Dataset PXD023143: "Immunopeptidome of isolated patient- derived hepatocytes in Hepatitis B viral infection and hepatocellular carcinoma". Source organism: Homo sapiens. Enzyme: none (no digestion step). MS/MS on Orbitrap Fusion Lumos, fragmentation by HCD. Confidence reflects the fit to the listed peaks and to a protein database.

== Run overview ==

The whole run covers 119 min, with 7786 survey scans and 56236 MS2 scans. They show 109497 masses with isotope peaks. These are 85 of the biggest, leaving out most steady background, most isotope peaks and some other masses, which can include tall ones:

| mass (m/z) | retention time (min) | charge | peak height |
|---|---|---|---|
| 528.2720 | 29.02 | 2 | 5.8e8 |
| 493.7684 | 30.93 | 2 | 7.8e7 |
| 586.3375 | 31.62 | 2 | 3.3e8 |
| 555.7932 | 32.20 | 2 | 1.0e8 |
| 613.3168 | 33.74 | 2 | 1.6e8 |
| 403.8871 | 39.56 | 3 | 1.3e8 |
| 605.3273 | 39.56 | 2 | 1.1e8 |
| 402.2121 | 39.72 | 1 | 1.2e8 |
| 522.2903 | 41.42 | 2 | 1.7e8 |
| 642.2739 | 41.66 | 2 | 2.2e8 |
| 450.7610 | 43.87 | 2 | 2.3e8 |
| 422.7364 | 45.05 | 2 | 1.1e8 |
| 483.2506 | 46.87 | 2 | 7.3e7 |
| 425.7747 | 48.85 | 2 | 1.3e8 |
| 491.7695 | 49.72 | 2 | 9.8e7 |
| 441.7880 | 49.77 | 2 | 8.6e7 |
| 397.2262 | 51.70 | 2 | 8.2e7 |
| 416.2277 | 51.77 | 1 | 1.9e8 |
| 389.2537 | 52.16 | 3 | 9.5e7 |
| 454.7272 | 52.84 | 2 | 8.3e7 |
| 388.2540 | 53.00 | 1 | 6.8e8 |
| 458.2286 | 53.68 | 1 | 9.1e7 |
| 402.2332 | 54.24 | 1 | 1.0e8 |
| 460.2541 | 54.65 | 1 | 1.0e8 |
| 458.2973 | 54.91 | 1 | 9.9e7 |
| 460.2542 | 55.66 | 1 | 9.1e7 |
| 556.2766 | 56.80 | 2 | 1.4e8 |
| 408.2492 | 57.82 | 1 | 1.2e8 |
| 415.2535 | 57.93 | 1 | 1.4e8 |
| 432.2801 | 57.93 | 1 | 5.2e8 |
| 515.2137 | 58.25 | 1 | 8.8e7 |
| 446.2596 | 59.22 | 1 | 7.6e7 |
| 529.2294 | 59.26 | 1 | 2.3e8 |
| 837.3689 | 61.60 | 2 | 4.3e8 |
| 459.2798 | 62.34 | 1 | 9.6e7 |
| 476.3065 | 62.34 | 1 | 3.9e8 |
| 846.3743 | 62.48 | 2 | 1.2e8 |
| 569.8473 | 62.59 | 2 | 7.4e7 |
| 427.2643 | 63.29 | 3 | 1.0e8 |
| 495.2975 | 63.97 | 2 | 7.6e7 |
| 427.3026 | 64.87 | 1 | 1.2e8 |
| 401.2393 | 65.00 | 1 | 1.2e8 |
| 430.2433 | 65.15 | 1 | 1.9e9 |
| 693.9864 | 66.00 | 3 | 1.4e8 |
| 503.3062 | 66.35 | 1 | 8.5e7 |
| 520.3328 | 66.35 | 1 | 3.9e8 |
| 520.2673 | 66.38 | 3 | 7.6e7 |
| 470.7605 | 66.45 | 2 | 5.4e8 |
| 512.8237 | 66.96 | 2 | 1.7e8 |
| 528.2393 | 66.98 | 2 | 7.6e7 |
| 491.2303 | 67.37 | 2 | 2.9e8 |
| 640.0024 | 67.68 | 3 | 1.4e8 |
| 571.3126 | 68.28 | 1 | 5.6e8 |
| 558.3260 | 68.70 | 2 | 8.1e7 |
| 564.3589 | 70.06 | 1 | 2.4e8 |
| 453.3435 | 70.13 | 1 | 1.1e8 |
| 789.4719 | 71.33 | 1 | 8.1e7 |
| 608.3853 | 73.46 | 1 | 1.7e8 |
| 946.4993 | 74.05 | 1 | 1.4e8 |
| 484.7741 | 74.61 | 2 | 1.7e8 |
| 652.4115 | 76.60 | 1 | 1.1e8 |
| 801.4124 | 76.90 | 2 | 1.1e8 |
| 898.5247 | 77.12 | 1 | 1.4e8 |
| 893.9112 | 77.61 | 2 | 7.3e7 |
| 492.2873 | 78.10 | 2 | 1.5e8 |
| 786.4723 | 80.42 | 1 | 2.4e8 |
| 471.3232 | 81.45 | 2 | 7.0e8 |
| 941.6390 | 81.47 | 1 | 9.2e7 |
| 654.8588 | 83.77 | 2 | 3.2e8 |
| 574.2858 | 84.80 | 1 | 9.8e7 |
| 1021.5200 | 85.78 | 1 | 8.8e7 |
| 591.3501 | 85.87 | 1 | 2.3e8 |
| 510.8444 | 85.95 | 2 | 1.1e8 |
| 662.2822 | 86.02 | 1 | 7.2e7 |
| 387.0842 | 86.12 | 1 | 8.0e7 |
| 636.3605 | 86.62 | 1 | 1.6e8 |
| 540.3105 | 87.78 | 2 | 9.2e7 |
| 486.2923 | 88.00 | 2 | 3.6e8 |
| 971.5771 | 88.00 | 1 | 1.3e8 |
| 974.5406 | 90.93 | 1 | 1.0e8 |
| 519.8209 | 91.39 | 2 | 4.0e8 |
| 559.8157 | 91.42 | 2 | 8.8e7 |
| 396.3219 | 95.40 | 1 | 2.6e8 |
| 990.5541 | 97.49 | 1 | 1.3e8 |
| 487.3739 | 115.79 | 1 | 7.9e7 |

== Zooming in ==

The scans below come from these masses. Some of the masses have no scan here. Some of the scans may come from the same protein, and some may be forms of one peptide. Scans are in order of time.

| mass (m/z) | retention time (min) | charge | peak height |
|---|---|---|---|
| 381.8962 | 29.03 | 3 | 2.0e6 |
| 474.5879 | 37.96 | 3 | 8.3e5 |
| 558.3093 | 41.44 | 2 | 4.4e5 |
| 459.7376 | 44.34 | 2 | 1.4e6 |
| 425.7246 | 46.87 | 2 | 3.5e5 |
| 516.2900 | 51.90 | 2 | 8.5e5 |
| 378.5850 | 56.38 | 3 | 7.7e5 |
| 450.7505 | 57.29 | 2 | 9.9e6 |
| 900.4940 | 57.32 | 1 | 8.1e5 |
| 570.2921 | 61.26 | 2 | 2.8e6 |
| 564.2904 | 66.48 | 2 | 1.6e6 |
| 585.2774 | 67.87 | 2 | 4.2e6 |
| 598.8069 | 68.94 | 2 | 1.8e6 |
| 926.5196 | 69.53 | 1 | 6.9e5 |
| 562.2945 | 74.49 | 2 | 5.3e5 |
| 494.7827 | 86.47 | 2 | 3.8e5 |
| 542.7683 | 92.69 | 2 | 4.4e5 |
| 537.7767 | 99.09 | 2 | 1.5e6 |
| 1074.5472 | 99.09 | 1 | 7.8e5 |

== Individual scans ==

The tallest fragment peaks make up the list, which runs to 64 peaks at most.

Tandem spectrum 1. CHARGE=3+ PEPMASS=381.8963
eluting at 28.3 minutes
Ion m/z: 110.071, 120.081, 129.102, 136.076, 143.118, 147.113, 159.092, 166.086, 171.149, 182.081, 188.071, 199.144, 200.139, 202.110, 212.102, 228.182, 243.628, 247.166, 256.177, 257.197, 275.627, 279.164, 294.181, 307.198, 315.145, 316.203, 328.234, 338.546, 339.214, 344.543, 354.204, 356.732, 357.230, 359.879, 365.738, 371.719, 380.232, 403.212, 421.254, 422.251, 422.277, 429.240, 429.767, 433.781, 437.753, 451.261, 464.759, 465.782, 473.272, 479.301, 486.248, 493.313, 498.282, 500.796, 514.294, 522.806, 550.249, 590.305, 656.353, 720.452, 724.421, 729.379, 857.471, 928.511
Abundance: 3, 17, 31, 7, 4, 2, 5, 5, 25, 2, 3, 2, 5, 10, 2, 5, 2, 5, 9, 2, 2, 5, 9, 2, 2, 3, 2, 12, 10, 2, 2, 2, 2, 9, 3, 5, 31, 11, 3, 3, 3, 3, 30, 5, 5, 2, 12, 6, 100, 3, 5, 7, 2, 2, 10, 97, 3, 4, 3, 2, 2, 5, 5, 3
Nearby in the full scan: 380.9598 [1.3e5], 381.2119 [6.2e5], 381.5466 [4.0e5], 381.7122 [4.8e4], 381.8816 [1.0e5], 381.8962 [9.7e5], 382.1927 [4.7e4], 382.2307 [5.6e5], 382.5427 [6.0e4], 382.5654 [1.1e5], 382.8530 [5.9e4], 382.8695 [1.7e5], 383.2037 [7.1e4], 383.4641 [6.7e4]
Peptide call: VVAKRTRQW
Confidence in the match: strong
Could also be: none
Protein: UAP56-interacting factor (FYTTD1, Q96QD9)
Peak assignments: 159.09 Imm-W, 171.15 a2, 199.14 b2, 200.14 internal AK, 315.15 y2-18, 429.24 y6-17^2, 437.75 y6^2, 464.76 y7-17^2, 473.27 y7^2, 514.29 y8-17^2, 522.81 y8^2, 590.31 y4, 729.38 y5-17, 857.47 y6-17, 928.51 y7-17

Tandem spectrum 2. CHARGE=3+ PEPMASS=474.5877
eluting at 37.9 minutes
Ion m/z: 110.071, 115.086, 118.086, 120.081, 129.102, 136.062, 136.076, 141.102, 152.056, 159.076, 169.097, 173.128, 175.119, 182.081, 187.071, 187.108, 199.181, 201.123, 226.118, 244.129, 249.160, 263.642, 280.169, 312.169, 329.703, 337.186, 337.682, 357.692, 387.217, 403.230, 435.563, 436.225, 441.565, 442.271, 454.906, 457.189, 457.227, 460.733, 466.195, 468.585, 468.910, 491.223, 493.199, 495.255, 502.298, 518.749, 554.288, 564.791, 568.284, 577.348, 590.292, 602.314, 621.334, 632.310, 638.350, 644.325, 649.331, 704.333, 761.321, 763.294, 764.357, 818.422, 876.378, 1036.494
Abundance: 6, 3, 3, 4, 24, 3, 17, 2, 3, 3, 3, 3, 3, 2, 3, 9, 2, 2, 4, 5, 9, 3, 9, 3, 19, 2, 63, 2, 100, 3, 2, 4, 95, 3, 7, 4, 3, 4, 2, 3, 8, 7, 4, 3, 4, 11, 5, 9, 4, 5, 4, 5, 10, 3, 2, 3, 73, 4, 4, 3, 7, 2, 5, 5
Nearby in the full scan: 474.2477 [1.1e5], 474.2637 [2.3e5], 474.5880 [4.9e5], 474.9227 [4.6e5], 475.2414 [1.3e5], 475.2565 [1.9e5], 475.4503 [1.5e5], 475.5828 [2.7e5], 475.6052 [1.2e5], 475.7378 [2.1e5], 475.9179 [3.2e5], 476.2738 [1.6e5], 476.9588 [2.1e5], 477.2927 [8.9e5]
Peptide call: YLRTDDRVERV
Confidence in the match: very strong
Could also be: none
Protein: Microsomal glutathione S-transferase 1 (MGST1, P10620)
Peak assignments: 118.09 y1, 136.08 Imm-Y, 249.16 a2, 329.70 y5^2, 387.22 y6^2, 403.23 y3, 460.73 b7^2, 468.59 precursor-18^3, 468.91 precursor-17^3, 495.26 y8^2, 502.30 y4, 564.79 y9-17^2, 621.33 y10-17^2, 632.31 b5-17, 644.33 b10-17^2, 649.33 b5, 764.36 b6

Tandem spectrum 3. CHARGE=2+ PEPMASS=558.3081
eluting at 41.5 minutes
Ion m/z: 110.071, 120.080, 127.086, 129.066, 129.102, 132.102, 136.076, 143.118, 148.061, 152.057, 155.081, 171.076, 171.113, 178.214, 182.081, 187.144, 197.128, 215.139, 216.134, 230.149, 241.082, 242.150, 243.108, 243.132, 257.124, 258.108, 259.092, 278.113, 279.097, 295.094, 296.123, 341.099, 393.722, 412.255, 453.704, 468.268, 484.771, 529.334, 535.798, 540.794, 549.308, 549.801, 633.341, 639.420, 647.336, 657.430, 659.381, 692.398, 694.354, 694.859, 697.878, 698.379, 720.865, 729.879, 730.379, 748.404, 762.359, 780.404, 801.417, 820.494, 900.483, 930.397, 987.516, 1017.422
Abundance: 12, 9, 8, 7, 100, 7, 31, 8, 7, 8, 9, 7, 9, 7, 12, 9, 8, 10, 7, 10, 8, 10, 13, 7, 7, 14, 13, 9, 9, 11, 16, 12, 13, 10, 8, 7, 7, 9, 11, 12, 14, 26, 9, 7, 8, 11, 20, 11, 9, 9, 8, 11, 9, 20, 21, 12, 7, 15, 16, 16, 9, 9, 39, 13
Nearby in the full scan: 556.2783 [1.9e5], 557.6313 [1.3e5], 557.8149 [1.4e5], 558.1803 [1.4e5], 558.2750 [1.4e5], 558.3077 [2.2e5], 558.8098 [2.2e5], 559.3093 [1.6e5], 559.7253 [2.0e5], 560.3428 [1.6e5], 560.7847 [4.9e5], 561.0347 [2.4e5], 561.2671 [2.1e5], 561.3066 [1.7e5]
Peptide call: KSVTKIYNY
Confidence in the match: very strong
Could also be: none
Protein: Transaldolase (TALDO1, P37837)
Peak assignments: 136.08 Imm-Y, 182.08 y1, 216.13 b2, 278.11 y2-18, 279.10 y2-17, 296.12 y2, 549.31 precursor-18^2, 549.80 precursor-17^2, 639.42 b6-18, 657.43 b6, 801.42 y6, 820.49 b7, 900.48 y7, 987.52 y8

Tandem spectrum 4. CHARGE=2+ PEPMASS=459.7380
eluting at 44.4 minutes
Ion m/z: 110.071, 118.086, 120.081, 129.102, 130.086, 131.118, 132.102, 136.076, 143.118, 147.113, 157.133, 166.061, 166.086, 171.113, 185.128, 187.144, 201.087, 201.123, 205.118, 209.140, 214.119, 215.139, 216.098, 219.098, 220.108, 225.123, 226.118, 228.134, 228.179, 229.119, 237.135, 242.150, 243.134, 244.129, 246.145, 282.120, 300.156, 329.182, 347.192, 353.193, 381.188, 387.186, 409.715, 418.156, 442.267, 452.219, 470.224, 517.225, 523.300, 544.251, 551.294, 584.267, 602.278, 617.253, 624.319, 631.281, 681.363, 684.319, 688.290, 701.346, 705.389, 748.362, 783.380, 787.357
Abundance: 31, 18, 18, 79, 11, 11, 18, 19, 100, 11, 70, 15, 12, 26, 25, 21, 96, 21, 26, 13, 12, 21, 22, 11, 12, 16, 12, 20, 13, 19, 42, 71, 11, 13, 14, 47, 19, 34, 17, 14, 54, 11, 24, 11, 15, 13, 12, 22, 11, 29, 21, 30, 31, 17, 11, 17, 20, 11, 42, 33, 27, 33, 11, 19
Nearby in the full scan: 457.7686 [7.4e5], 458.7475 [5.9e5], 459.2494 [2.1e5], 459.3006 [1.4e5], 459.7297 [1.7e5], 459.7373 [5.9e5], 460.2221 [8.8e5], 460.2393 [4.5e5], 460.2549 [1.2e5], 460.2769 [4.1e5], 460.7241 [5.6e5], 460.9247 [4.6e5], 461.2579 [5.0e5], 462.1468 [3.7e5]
Peptide call: AVGSHVYSV
Confidence in the match: very strong
Could also be: none
Protein: Phosphoglucomutase-like protein 5 (PGM5, Q15124)
Peak assignments: 110.07 Imm-H, 118.09 y1, 136.08 Imm-Y, 143.12 a2, 171.11 b2, 205.12 y2, 228.13 b3, 523.30 a6, 551.29 b6, 748.36 y7, 783.38 b8-18

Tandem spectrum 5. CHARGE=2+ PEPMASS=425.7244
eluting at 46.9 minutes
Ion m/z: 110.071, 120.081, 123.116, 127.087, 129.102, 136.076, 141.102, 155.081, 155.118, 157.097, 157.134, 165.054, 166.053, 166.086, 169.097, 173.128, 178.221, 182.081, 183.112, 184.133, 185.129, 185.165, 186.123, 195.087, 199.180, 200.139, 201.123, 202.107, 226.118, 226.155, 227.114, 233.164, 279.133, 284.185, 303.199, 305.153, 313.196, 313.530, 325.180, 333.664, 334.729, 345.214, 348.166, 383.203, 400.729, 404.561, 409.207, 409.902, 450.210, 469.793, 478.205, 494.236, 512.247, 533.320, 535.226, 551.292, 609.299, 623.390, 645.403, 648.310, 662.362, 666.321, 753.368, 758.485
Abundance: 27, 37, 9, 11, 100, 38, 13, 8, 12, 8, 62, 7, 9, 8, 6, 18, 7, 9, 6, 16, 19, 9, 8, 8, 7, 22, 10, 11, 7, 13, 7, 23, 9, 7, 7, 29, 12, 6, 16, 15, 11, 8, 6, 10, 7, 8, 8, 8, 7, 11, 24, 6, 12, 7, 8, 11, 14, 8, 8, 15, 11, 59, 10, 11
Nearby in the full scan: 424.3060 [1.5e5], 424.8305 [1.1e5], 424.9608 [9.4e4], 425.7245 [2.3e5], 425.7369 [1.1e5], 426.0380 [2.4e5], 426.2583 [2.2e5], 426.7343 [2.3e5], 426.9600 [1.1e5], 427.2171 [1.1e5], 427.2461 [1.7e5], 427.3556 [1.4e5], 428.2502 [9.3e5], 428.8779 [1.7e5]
Peptide call: ALGPEGHGI
Confidence in the match: very strong
Could also be: none
Protein: Pyruvate kinase PKLR (PKLR, P30613)
Peak assignments: 110.07 Imm-H, 157.13 a2, 185.13 b2, 305.15 y6^2, 333.66 y7^2, 383.20 y4, 478.21 internal PEGHG, 494.24 y5-18, 512.25 y5, 609.30 y6, 648.31 y7-18, 666.32 y7

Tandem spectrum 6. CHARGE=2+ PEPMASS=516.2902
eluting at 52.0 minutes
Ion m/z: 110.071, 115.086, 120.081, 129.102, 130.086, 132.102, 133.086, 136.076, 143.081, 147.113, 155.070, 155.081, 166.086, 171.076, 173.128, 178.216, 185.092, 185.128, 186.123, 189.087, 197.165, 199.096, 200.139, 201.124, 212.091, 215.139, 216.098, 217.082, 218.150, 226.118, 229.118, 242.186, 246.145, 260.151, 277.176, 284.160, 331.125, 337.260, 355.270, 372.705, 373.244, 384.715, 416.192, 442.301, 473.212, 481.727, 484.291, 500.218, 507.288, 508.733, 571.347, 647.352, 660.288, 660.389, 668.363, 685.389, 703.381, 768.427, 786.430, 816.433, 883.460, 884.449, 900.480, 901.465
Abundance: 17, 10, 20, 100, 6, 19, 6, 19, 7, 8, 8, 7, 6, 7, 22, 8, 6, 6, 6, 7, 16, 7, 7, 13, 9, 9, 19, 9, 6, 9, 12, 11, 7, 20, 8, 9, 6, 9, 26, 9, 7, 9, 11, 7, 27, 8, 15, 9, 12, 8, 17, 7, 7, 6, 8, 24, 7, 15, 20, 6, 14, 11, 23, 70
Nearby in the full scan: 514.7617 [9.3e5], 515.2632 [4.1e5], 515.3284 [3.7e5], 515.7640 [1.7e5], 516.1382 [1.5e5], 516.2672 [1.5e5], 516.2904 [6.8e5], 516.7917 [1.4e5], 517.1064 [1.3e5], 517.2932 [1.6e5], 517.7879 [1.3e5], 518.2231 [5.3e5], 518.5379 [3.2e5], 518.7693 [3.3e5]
Peptide call: KLLSENTNL
Confidence in the match: very strong
Could also be: none
Protein: C-Maf-inducing protein (CMIP, Q8IY22)
Peak assignments: 132.10 y1, 229.12 y2-17, 242.19 b2, 246.15 y2, 331.13 internal SEN, 337.26 b3-18, 355.27 b3, 384.72 b7-18^2, 442.30 b4, 507.29 precursor-18^2, 571.35 b5, 660.29 y6-17, 668.36 b6-17, 685.39 b6, 768.43 b7-18, 786.43 b7, 883.46 b8-17, 900.48 b8

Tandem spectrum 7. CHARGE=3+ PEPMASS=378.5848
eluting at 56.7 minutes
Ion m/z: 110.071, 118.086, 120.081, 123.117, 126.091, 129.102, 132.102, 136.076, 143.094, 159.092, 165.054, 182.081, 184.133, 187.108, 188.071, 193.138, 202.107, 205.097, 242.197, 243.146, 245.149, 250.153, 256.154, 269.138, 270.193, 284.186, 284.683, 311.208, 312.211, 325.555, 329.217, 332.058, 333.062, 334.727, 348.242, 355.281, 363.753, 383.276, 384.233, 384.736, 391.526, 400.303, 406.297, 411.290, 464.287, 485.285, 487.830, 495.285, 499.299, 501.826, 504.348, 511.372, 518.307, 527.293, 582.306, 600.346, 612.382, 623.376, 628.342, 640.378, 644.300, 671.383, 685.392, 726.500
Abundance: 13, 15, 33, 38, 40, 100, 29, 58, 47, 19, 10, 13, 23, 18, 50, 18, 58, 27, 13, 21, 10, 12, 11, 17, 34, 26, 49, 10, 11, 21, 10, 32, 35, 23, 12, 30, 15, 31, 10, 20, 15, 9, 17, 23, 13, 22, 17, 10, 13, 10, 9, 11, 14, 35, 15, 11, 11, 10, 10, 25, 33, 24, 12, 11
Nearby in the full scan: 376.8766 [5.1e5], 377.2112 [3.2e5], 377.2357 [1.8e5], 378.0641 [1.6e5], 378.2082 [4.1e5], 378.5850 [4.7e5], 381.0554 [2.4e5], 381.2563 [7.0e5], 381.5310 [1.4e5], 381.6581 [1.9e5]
Peptide call: RLLKSKLYL
Confidence in the match: very strong
Could also be: none
Protein: Microsomal glutathione S-transferase 1 (MGST1, P10620)
Peak assignments: 132.10 y1, 136.08 Imm-Y, 242.20 a2, 270.19 b2, 355.28 a3, 363.75 b6^2, 383.28 b3, 411.29 b7-18^2, 501.83 b8^2, 511.37 b4, 623.38 y5, 726.50 b6

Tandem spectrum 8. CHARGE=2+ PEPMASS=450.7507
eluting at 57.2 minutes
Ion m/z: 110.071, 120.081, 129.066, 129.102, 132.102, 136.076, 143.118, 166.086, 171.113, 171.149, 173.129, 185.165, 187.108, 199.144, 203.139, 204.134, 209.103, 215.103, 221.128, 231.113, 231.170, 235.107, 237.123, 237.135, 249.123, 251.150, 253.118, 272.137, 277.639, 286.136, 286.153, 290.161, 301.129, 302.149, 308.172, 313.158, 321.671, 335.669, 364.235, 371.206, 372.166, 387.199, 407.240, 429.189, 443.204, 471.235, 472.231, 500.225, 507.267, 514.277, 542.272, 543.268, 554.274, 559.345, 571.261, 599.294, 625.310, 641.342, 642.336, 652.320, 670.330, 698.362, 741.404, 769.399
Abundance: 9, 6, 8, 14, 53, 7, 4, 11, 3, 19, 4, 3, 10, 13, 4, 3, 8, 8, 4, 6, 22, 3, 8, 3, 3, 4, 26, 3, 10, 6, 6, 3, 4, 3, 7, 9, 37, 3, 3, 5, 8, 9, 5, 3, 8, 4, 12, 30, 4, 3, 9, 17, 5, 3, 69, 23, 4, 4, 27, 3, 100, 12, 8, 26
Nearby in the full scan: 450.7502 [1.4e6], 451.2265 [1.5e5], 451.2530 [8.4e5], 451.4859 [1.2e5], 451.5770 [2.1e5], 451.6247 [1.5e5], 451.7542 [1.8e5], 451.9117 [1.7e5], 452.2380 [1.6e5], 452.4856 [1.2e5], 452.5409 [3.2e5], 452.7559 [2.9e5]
Peptide call: AGAYHAVVL
Confidence in the match: strong
Could also be: HAVYQAVL [very weak]
Protein: Dual specificity protein phosphatase 1 (DUSP1, P28562)
Peak assignments, assuming the first: 110.07 Imm-H, 129.07 b2, 132.10 y1, 136.08 Imm-Y, 143.12 internal AV-28, 171.11 internal AV, 171.15 internal VV-28, 199.14 internal VV, 209.10 internal HA, 231.17 y2, 235.11 internal AY, 286.14 b6^2, 301.13 internal YH, 308.17 internal HAV, 335.67 b7^2, 372.17 internal AYH, 407.24 internal HAVV, 429.19 internal GAYH, 443.20 internal AYHA, 471.24 internal YHAV, 472.23 a5, 500.23 b5, 543.27 a6, 571.26 b6, 642.34 a7, 652.32 b7-18, 670.33 b7, 741.40 a8, 769.40 b8

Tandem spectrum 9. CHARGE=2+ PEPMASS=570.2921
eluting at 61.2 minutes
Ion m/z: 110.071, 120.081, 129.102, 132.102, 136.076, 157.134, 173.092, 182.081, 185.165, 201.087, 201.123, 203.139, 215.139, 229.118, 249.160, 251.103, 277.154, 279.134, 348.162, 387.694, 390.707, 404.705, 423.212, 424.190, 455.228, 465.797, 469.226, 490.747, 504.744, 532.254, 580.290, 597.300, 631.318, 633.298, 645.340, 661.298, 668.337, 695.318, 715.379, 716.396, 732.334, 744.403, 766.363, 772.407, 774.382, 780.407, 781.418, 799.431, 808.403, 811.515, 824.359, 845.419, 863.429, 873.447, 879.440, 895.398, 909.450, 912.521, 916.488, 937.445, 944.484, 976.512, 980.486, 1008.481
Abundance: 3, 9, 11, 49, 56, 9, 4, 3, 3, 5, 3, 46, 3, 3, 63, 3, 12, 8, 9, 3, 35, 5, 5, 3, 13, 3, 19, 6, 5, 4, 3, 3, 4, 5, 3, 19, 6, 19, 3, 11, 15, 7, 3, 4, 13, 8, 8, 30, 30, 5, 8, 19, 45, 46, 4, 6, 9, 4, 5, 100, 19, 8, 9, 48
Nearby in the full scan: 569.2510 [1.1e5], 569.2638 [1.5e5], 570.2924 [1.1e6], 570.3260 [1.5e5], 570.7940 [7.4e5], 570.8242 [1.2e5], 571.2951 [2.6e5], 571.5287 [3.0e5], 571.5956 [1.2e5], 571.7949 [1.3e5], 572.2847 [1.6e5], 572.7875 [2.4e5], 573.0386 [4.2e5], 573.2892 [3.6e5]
Peptide call: YIM(ox)RDLEAL
Confidence in the match: very strong
Could also be: none
Protein: Phosphoglucomutase-like protein 5 (PGM5, Q15124)
Peak assignments: 132.10 y1, 136.08 Imm-Y, 173.09 internal EA-28, 201.09 internal EA, 201.12 internal DL-28, 203.14 y2, 229.12 internal DL, 249.16 a2, 277.15 b2, 348.16 b5^2, 404.71 b6^2, 423.21 y7-18^2, 424.19 b3, 469.23 b7^2, 504.74 b8^2, 532.25 internal IM(ox)RD, 580.29 b4, 631.32 b5-64, 695.32 b5, 716.40 y6, 744.40 b6-64, 780.41 a6, 799.43 y7-64, 808.40 b6, 845.42 y7-18, 863.43 y7, 873.45 b7-64, 909.45 a7, 912.52 y8-64, 937.45 b7, 944.48 b8-64, 976.51 y8, 980.49 a8, 1008.48 b8

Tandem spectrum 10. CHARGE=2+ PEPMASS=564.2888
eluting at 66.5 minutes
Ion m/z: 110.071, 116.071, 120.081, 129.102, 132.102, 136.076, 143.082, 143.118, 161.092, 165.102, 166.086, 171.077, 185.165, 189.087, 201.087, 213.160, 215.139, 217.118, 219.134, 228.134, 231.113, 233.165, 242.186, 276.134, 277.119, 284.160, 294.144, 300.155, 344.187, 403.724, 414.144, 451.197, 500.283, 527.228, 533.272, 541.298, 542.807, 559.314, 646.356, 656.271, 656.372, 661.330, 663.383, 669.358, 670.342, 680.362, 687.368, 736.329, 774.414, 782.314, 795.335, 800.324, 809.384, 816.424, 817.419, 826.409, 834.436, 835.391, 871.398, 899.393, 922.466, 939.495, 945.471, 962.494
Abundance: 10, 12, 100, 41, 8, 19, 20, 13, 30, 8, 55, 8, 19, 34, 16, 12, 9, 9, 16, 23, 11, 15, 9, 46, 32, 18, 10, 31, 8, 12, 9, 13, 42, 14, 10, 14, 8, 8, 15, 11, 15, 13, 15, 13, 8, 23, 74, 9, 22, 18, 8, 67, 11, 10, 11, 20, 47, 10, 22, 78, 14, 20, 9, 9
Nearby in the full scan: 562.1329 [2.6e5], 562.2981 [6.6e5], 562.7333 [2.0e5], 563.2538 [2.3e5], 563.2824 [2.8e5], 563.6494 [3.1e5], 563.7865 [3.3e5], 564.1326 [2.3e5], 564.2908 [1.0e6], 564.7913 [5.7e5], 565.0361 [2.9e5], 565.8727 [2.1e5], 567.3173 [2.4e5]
Peptide call: STLKEQFQF
Confidence in the match: very strong
Could also be: none
Protein: Serine hydrolase-like protein 2 (SERHL2, Q9H4I8)
Peak assignments: 120.08 Imm-F, 161.09 a2, 166.09 y1, 171.08 b2-18, 189.09 b2, 215.14 internal TL, 242.19 internal LK, 276.13 y2-18, 277.12 y2-17, 284.16 b3-18, 294.14 y2, 344.19 b6^2, 533.27 internal KEQF, 541.30 b5-18, 559.31 b5, 669.36 b6-18, 670.34 b6-17, 687.37 b6, 809.38 y6-17, 816.42 b7-18, 826.41 y6, 834.44 b7, 922.47 y7-17, 939.50 y7, 945.47 b8-17, 962.49 b8

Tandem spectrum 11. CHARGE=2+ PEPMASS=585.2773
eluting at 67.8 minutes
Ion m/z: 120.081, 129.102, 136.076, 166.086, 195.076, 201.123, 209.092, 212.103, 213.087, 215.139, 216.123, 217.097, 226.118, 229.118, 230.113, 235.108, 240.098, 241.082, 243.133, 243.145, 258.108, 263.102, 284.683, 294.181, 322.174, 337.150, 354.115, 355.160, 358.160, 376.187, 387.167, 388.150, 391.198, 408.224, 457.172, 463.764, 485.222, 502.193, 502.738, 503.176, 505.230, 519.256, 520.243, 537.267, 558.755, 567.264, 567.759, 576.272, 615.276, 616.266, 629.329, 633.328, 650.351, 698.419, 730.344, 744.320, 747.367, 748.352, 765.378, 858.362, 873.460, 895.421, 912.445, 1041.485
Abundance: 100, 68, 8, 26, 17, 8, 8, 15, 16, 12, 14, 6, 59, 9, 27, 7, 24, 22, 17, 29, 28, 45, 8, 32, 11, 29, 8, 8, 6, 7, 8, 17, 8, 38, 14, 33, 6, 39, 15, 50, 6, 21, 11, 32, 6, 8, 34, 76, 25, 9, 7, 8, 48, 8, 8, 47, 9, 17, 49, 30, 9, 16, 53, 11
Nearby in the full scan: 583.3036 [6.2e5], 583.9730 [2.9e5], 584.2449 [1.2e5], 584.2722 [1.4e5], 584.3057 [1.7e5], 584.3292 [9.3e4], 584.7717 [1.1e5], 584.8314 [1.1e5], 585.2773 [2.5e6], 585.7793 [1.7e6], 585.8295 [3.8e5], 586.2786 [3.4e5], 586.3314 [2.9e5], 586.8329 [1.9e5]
Peptide call: QEFDLENKF
Confidence in the match: very strong
Could also be: none
Protein: Phosphoglucomutase-like protein 5 (PGM5, Q15124)
Peak assignments: 120.08 Imm-F, 166.09 y1, 201.12 internal DL-28, 215.14 internal LE-28, 229.12 internal DL, 230.11 a2, 235.11 internal FD-28, 240.10 b2-18, 241.08 b2-17, 243.13 internal LE, 243.15 internal NK, 258.11 b2, 263.10 internal FD, 294.18 y2, 358.16 internal DLE, 376.19 internal FDL, 387.17 b3-18, 388.15 b3-17, 391.20 y3-17, 408.22 y3, 502.19 b4-18, 502.74 b8^2, 503.18 b4-17, 505.23 internal EFDL, 519.26 y4-18, 520.24 y4-17, 537.27 y4, 576.27 precursor-18^2, 615.28 b5-18, 616.27 b5-17, 633.33 y5-17, 650.35 y5, 744.32 b6-18, 747.37 y6-18, 748.35 y6-17, 765.38 y6, 858.36 b7-18, 895.42 y7-17, 912.45 y7, 1041.49 y8

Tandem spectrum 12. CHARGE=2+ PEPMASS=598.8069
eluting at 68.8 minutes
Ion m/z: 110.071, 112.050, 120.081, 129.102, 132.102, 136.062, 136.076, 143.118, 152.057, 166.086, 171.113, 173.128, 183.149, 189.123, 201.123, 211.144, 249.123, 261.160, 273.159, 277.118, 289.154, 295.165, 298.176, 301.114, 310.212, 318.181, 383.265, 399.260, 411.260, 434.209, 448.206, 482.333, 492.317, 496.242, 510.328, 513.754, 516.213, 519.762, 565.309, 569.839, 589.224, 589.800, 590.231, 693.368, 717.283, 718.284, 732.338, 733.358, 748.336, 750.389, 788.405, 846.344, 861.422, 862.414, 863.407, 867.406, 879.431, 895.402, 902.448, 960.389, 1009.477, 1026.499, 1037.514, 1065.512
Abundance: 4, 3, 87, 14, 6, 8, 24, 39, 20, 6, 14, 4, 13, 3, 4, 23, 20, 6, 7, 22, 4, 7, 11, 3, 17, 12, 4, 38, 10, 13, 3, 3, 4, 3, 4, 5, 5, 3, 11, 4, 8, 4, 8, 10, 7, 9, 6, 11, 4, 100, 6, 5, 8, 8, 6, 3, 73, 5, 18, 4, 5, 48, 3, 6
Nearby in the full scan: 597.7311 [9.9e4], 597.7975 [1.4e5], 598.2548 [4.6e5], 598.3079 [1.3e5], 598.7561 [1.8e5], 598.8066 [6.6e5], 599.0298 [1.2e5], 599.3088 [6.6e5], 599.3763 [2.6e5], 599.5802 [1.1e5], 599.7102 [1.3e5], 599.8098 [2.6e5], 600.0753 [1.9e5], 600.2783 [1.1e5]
Peptide call: GLFEGQRNYL
Confidence in the match: very strong
Could also be: none
Protein: Phosphoglucomutase-like protein 5 (PGM5, Q15124)
Peak assignments: 120.08 Imm-F, 132.10 y1, 136.08 Imm-Y, 143.12 a2, 171.11 b2, 249.12 internal FE-28, 261.16 internal LF, 277.12 internal FE, 295.17 y2, 318.18 b3, 513.75 y8^2, 565.31 y4, 589.80 precursor-18^2, 693.37 y5, 733.36 y6-17, 750.39 y6, 788.41 b7, 861.42 y7-18, 879.43 y7, 902.45 b8, 1009.48 y8-17, 1026.50 y8, 1037.51 a9, 1065.51 b9

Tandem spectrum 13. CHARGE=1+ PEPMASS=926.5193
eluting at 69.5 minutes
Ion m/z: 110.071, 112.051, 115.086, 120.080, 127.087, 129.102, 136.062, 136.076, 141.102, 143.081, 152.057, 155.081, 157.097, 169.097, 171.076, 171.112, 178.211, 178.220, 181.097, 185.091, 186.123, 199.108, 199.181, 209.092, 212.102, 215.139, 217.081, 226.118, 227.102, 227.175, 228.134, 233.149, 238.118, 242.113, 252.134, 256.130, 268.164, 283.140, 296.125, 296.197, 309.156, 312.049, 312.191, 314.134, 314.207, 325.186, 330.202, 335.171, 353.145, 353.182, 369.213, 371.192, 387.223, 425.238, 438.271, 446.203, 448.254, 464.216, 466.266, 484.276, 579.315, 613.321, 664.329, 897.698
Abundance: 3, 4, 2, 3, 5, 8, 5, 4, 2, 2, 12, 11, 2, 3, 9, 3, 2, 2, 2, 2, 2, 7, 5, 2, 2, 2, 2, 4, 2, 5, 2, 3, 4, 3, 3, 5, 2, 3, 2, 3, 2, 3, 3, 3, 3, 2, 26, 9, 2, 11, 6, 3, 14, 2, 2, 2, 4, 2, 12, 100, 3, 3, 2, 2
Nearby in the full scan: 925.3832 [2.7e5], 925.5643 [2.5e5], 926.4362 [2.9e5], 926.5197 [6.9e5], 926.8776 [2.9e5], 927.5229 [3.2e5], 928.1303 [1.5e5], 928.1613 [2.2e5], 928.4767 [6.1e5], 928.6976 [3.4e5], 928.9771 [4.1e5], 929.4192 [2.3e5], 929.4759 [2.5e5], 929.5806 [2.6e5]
Peptide call: ILSEPGPTL
Confidence in the match: very strong
Could also be: none
Protein: Harmonin-binding protein USHBP1 (USHBP1, Q8N6Y0)
Peak assignments: 127.09 internal PG-28, 155.08 internal PG, 171.11 internal PT-28, 181.10 internal PT-18, 199.11 internal PT, 199.18 a2, 209.09 internal EP-18, 215.14 y2-18, 217.08 internal SE, 227.10 internal EP, 227.18 b2, 233.15 y2, 238.12 internal GPT-18, 252.13 internal PGP, 256.13 internal GPT, 296.13 internal SEP-18, 312.19 y3-18, 314.13 internal SEP, 314.21 b3, 330.20 y3, 353.18 internal PGPT, 369.21 y4-18, 387.22 y4, 425.24 b4-18, 466.27 y5-18, 484.28 y5, 579.32 b6-18, 613.32 y6

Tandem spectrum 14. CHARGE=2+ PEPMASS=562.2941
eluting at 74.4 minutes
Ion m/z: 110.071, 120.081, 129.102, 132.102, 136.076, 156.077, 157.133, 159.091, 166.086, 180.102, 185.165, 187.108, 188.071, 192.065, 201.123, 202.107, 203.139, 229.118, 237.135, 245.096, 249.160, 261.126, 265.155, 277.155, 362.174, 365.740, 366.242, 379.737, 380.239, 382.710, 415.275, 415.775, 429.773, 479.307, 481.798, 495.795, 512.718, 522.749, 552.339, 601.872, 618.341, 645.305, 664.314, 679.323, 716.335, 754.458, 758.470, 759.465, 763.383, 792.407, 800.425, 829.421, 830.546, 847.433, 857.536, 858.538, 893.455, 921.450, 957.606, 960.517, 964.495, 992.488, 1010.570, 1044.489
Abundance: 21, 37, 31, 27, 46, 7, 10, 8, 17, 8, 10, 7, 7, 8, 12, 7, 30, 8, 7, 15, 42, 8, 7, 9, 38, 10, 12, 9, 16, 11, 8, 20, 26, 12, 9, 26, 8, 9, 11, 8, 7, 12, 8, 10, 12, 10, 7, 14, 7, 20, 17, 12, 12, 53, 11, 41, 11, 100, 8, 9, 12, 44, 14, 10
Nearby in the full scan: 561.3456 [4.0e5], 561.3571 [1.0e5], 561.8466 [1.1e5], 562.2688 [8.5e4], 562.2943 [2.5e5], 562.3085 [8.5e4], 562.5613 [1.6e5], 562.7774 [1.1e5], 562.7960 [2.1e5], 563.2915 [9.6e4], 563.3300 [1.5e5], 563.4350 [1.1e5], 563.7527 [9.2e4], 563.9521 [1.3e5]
Against scan 9, the neutral mass is about 16.00 Da lighter. Recurring here: scan 9's b2, y1 and y2. Shifted by that mass: that scan's b5 to 679.32, b6 to 792.41, b7 to 921.45, b8 to 992.49, y7 to 847.43.
Peptide call: YIMRDLEAL
Confidence in the match: very strong
Could also be: none
Protein: Phosphoglucomutase-like protein 5 (PGM5, Q15124)
Peak assignments: 132.10 y1, 136.08 Imm-Y, 203.14 y2, 249.16 a2, 277.16 b2, 679.32 b5, 792.41 b6, 829.42 y7-18, 847.43 y7, 893.46 a7, 921.45 b7, 960.52 y8, 964.50 a8, 992.49 b8

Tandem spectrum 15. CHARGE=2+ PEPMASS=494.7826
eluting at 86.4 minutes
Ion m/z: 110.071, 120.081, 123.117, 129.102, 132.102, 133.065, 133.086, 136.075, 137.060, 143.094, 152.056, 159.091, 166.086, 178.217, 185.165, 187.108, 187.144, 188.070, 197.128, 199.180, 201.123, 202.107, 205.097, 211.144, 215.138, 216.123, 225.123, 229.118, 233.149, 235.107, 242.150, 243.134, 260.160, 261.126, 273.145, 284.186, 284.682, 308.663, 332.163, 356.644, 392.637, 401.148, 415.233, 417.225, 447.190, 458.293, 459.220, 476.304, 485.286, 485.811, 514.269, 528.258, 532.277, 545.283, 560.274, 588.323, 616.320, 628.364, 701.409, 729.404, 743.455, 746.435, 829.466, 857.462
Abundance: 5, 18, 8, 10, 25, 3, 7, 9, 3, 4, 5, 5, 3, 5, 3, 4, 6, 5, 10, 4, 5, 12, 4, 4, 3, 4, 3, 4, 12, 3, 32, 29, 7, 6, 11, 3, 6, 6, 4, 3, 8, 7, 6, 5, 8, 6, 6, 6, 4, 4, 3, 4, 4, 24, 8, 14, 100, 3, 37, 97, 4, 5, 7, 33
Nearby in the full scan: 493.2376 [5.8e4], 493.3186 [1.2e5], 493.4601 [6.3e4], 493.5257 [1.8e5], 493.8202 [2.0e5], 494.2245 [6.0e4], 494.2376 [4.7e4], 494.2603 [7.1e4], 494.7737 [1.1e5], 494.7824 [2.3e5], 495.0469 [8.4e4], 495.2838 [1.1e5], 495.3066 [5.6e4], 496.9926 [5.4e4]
Peptide call: (ac)-AFRQALQL
Confidence in the match: very strong
Could also be: none
Protein: Serine/threonine-protein phosphatase PGAM5, mitochondrial (PGAM5, Q96HS1)
Peak assignments: 120.08 Imm-F, 132.10 y1, 242.15 y2-18, 243.13 y2-17, 260.16 y2, 261.13 b2, 273.15 b4^2, 308.66 b5^2, 417.23 b3, 528.26 b4-17, 545.28 b4, 588.32 a5, 616.32 b5, 701.41 a6, 729.40 b6, 829.47 a7, 857.46 b7

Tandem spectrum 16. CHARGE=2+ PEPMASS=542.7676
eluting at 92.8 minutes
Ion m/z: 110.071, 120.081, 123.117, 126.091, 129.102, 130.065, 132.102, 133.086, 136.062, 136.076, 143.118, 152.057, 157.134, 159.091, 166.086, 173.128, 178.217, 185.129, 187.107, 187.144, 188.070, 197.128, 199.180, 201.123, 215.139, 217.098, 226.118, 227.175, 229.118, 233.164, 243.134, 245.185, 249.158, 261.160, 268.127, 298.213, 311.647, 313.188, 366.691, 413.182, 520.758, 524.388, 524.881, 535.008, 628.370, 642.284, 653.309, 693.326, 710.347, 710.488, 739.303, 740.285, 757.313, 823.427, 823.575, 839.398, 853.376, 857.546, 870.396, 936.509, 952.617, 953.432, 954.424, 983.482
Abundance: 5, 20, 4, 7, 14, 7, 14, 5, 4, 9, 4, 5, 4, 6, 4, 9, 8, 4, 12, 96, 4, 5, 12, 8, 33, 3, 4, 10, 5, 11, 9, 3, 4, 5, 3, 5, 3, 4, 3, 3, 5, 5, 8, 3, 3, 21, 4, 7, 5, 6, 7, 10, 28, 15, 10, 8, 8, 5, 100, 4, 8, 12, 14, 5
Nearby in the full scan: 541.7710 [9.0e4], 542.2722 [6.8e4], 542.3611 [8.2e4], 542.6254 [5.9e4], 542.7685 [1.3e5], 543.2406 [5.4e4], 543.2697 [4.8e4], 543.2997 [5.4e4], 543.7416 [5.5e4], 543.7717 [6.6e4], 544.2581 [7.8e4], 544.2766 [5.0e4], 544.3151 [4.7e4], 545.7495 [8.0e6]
Peptide call: LTTQEHENI
Confidence in the match: moderate
Could also be: none
Protein: C-Maf-inducing protein (CMIP, Q8IY22), if the peptide is right
Peak assignments: 110.07 Imm-H, 132.10 y1, 187.14 a2, 197.13 b2-18, 215.14 b2, 229.12 y2-17, 693.33 b6-17, 710.35 b6, 839.40 b7, 853.38 y7-17, 870.40 y7, 953.43 b8, 954.42 y8-17

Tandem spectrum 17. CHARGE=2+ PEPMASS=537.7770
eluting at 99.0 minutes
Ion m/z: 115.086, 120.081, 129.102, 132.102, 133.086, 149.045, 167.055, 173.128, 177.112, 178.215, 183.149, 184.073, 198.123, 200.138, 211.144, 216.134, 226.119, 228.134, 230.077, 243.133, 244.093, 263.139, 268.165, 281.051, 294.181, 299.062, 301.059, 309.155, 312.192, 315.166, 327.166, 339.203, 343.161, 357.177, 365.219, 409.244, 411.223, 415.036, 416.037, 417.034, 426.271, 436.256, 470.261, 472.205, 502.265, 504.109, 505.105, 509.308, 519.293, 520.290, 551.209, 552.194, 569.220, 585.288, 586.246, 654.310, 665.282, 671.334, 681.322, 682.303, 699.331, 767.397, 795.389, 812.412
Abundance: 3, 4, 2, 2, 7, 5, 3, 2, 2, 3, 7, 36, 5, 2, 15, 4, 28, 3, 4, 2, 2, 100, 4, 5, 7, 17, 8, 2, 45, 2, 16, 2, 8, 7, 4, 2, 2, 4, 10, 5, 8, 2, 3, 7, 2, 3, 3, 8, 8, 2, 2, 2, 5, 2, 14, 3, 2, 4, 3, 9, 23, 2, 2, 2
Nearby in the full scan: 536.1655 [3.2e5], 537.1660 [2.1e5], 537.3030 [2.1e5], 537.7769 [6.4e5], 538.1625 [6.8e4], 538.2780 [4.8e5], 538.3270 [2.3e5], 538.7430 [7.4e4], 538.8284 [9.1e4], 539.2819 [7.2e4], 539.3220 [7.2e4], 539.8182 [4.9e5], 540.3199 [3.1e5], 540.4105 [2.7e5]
Peptide call: NDLENIIPF
Confidence in the match: very strong
Could also be: none
Protein: Microsomal glutathione S-transferase 1 (MGST1, P10620)
Peak assignments: 120.08 Imm-F, 230.08 b2, 263.14 y2, 315.17 a3, 343.16 b3, 357.18 internal LEN, 470.26 internal LENI, 472.21 b4, 569.22 b5-17, 586.25 b5, 671.33 a6, 681.32 b6-18, 682.30 b6-17, 699.33 b6, 795.39 b7-17, 812.41 b7

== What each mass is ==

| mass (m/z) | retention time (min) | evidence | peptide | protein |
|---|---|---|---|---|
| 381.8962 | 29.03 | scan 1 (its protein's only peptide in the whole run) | VVAKRTRQW | FYTTD1 (rests on one peptide) |
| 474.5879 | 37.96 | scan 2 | YLRTDDRVERV | MGST1 |
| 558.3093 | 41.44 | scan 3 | KSVTKIYNY | TALDO1 |
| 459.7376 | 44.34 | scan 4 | AVGSHVYSV | PGM5 |
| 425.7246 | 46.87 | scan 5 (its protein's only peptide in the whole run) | ALGPEGHGI | PKLR (rests on one peptide) |
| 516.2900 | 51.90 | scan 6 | KLLSENTNL | CMIP |
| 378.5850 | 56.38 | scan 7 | RLLKSKLYL | MGST1 |
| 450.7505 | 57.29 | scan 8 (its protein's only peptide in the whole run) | AGAYHAVVL | DUSP1 (rests on one peptide) |
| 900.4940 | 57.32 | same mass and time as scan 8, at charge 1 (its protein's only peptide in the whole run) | AGAYHAVVL | DUSP1 (rests on one peptide) |
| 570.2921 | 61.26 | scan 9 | YIM(ox)RDLEAL | PGM5 |
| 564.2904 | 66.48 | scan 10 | STLKEQFQF | SERHL2 |
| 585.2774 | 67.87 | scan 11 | QEFDLENKF | PGM5 |
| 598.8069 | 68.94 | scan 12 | GLFEGQRNYL | PGM5 |
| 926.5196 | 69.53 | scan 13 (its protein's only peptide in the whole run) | ILSEPGPTL | USHBP1 (rests on one peptide) |
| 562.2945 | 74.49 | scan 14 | YIMRDLEAL | PGM5 |
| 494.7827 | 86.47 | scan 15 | (ac)-AFRQALQL | PGAM5 |
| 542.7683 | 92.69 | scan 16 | LTTQEHENI (uncertain) | CMIP, if the peptide is right |
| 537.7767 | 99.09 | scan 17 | NDLENIIPF | MGST1 |
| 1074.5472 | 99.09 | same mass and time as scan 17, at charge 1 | NDLENIIPF | MGST1 |

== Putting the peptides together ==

- Scans 2, 7 and 17: 3 peptides of Microsomal glutathione S-transferase 1 (MGST1, P10620). These scans cover residues 62-72, 78-86 and 147-155 of its 155 residues.
- Scans 4, 9, 11, 12 and 14: 4 peptides of Phosphoglucomutase-like protein 5 (PGM5, Q15124). These scans cover residues 32-41, 178-186, 445-453 and 465-473 of its 567 residues.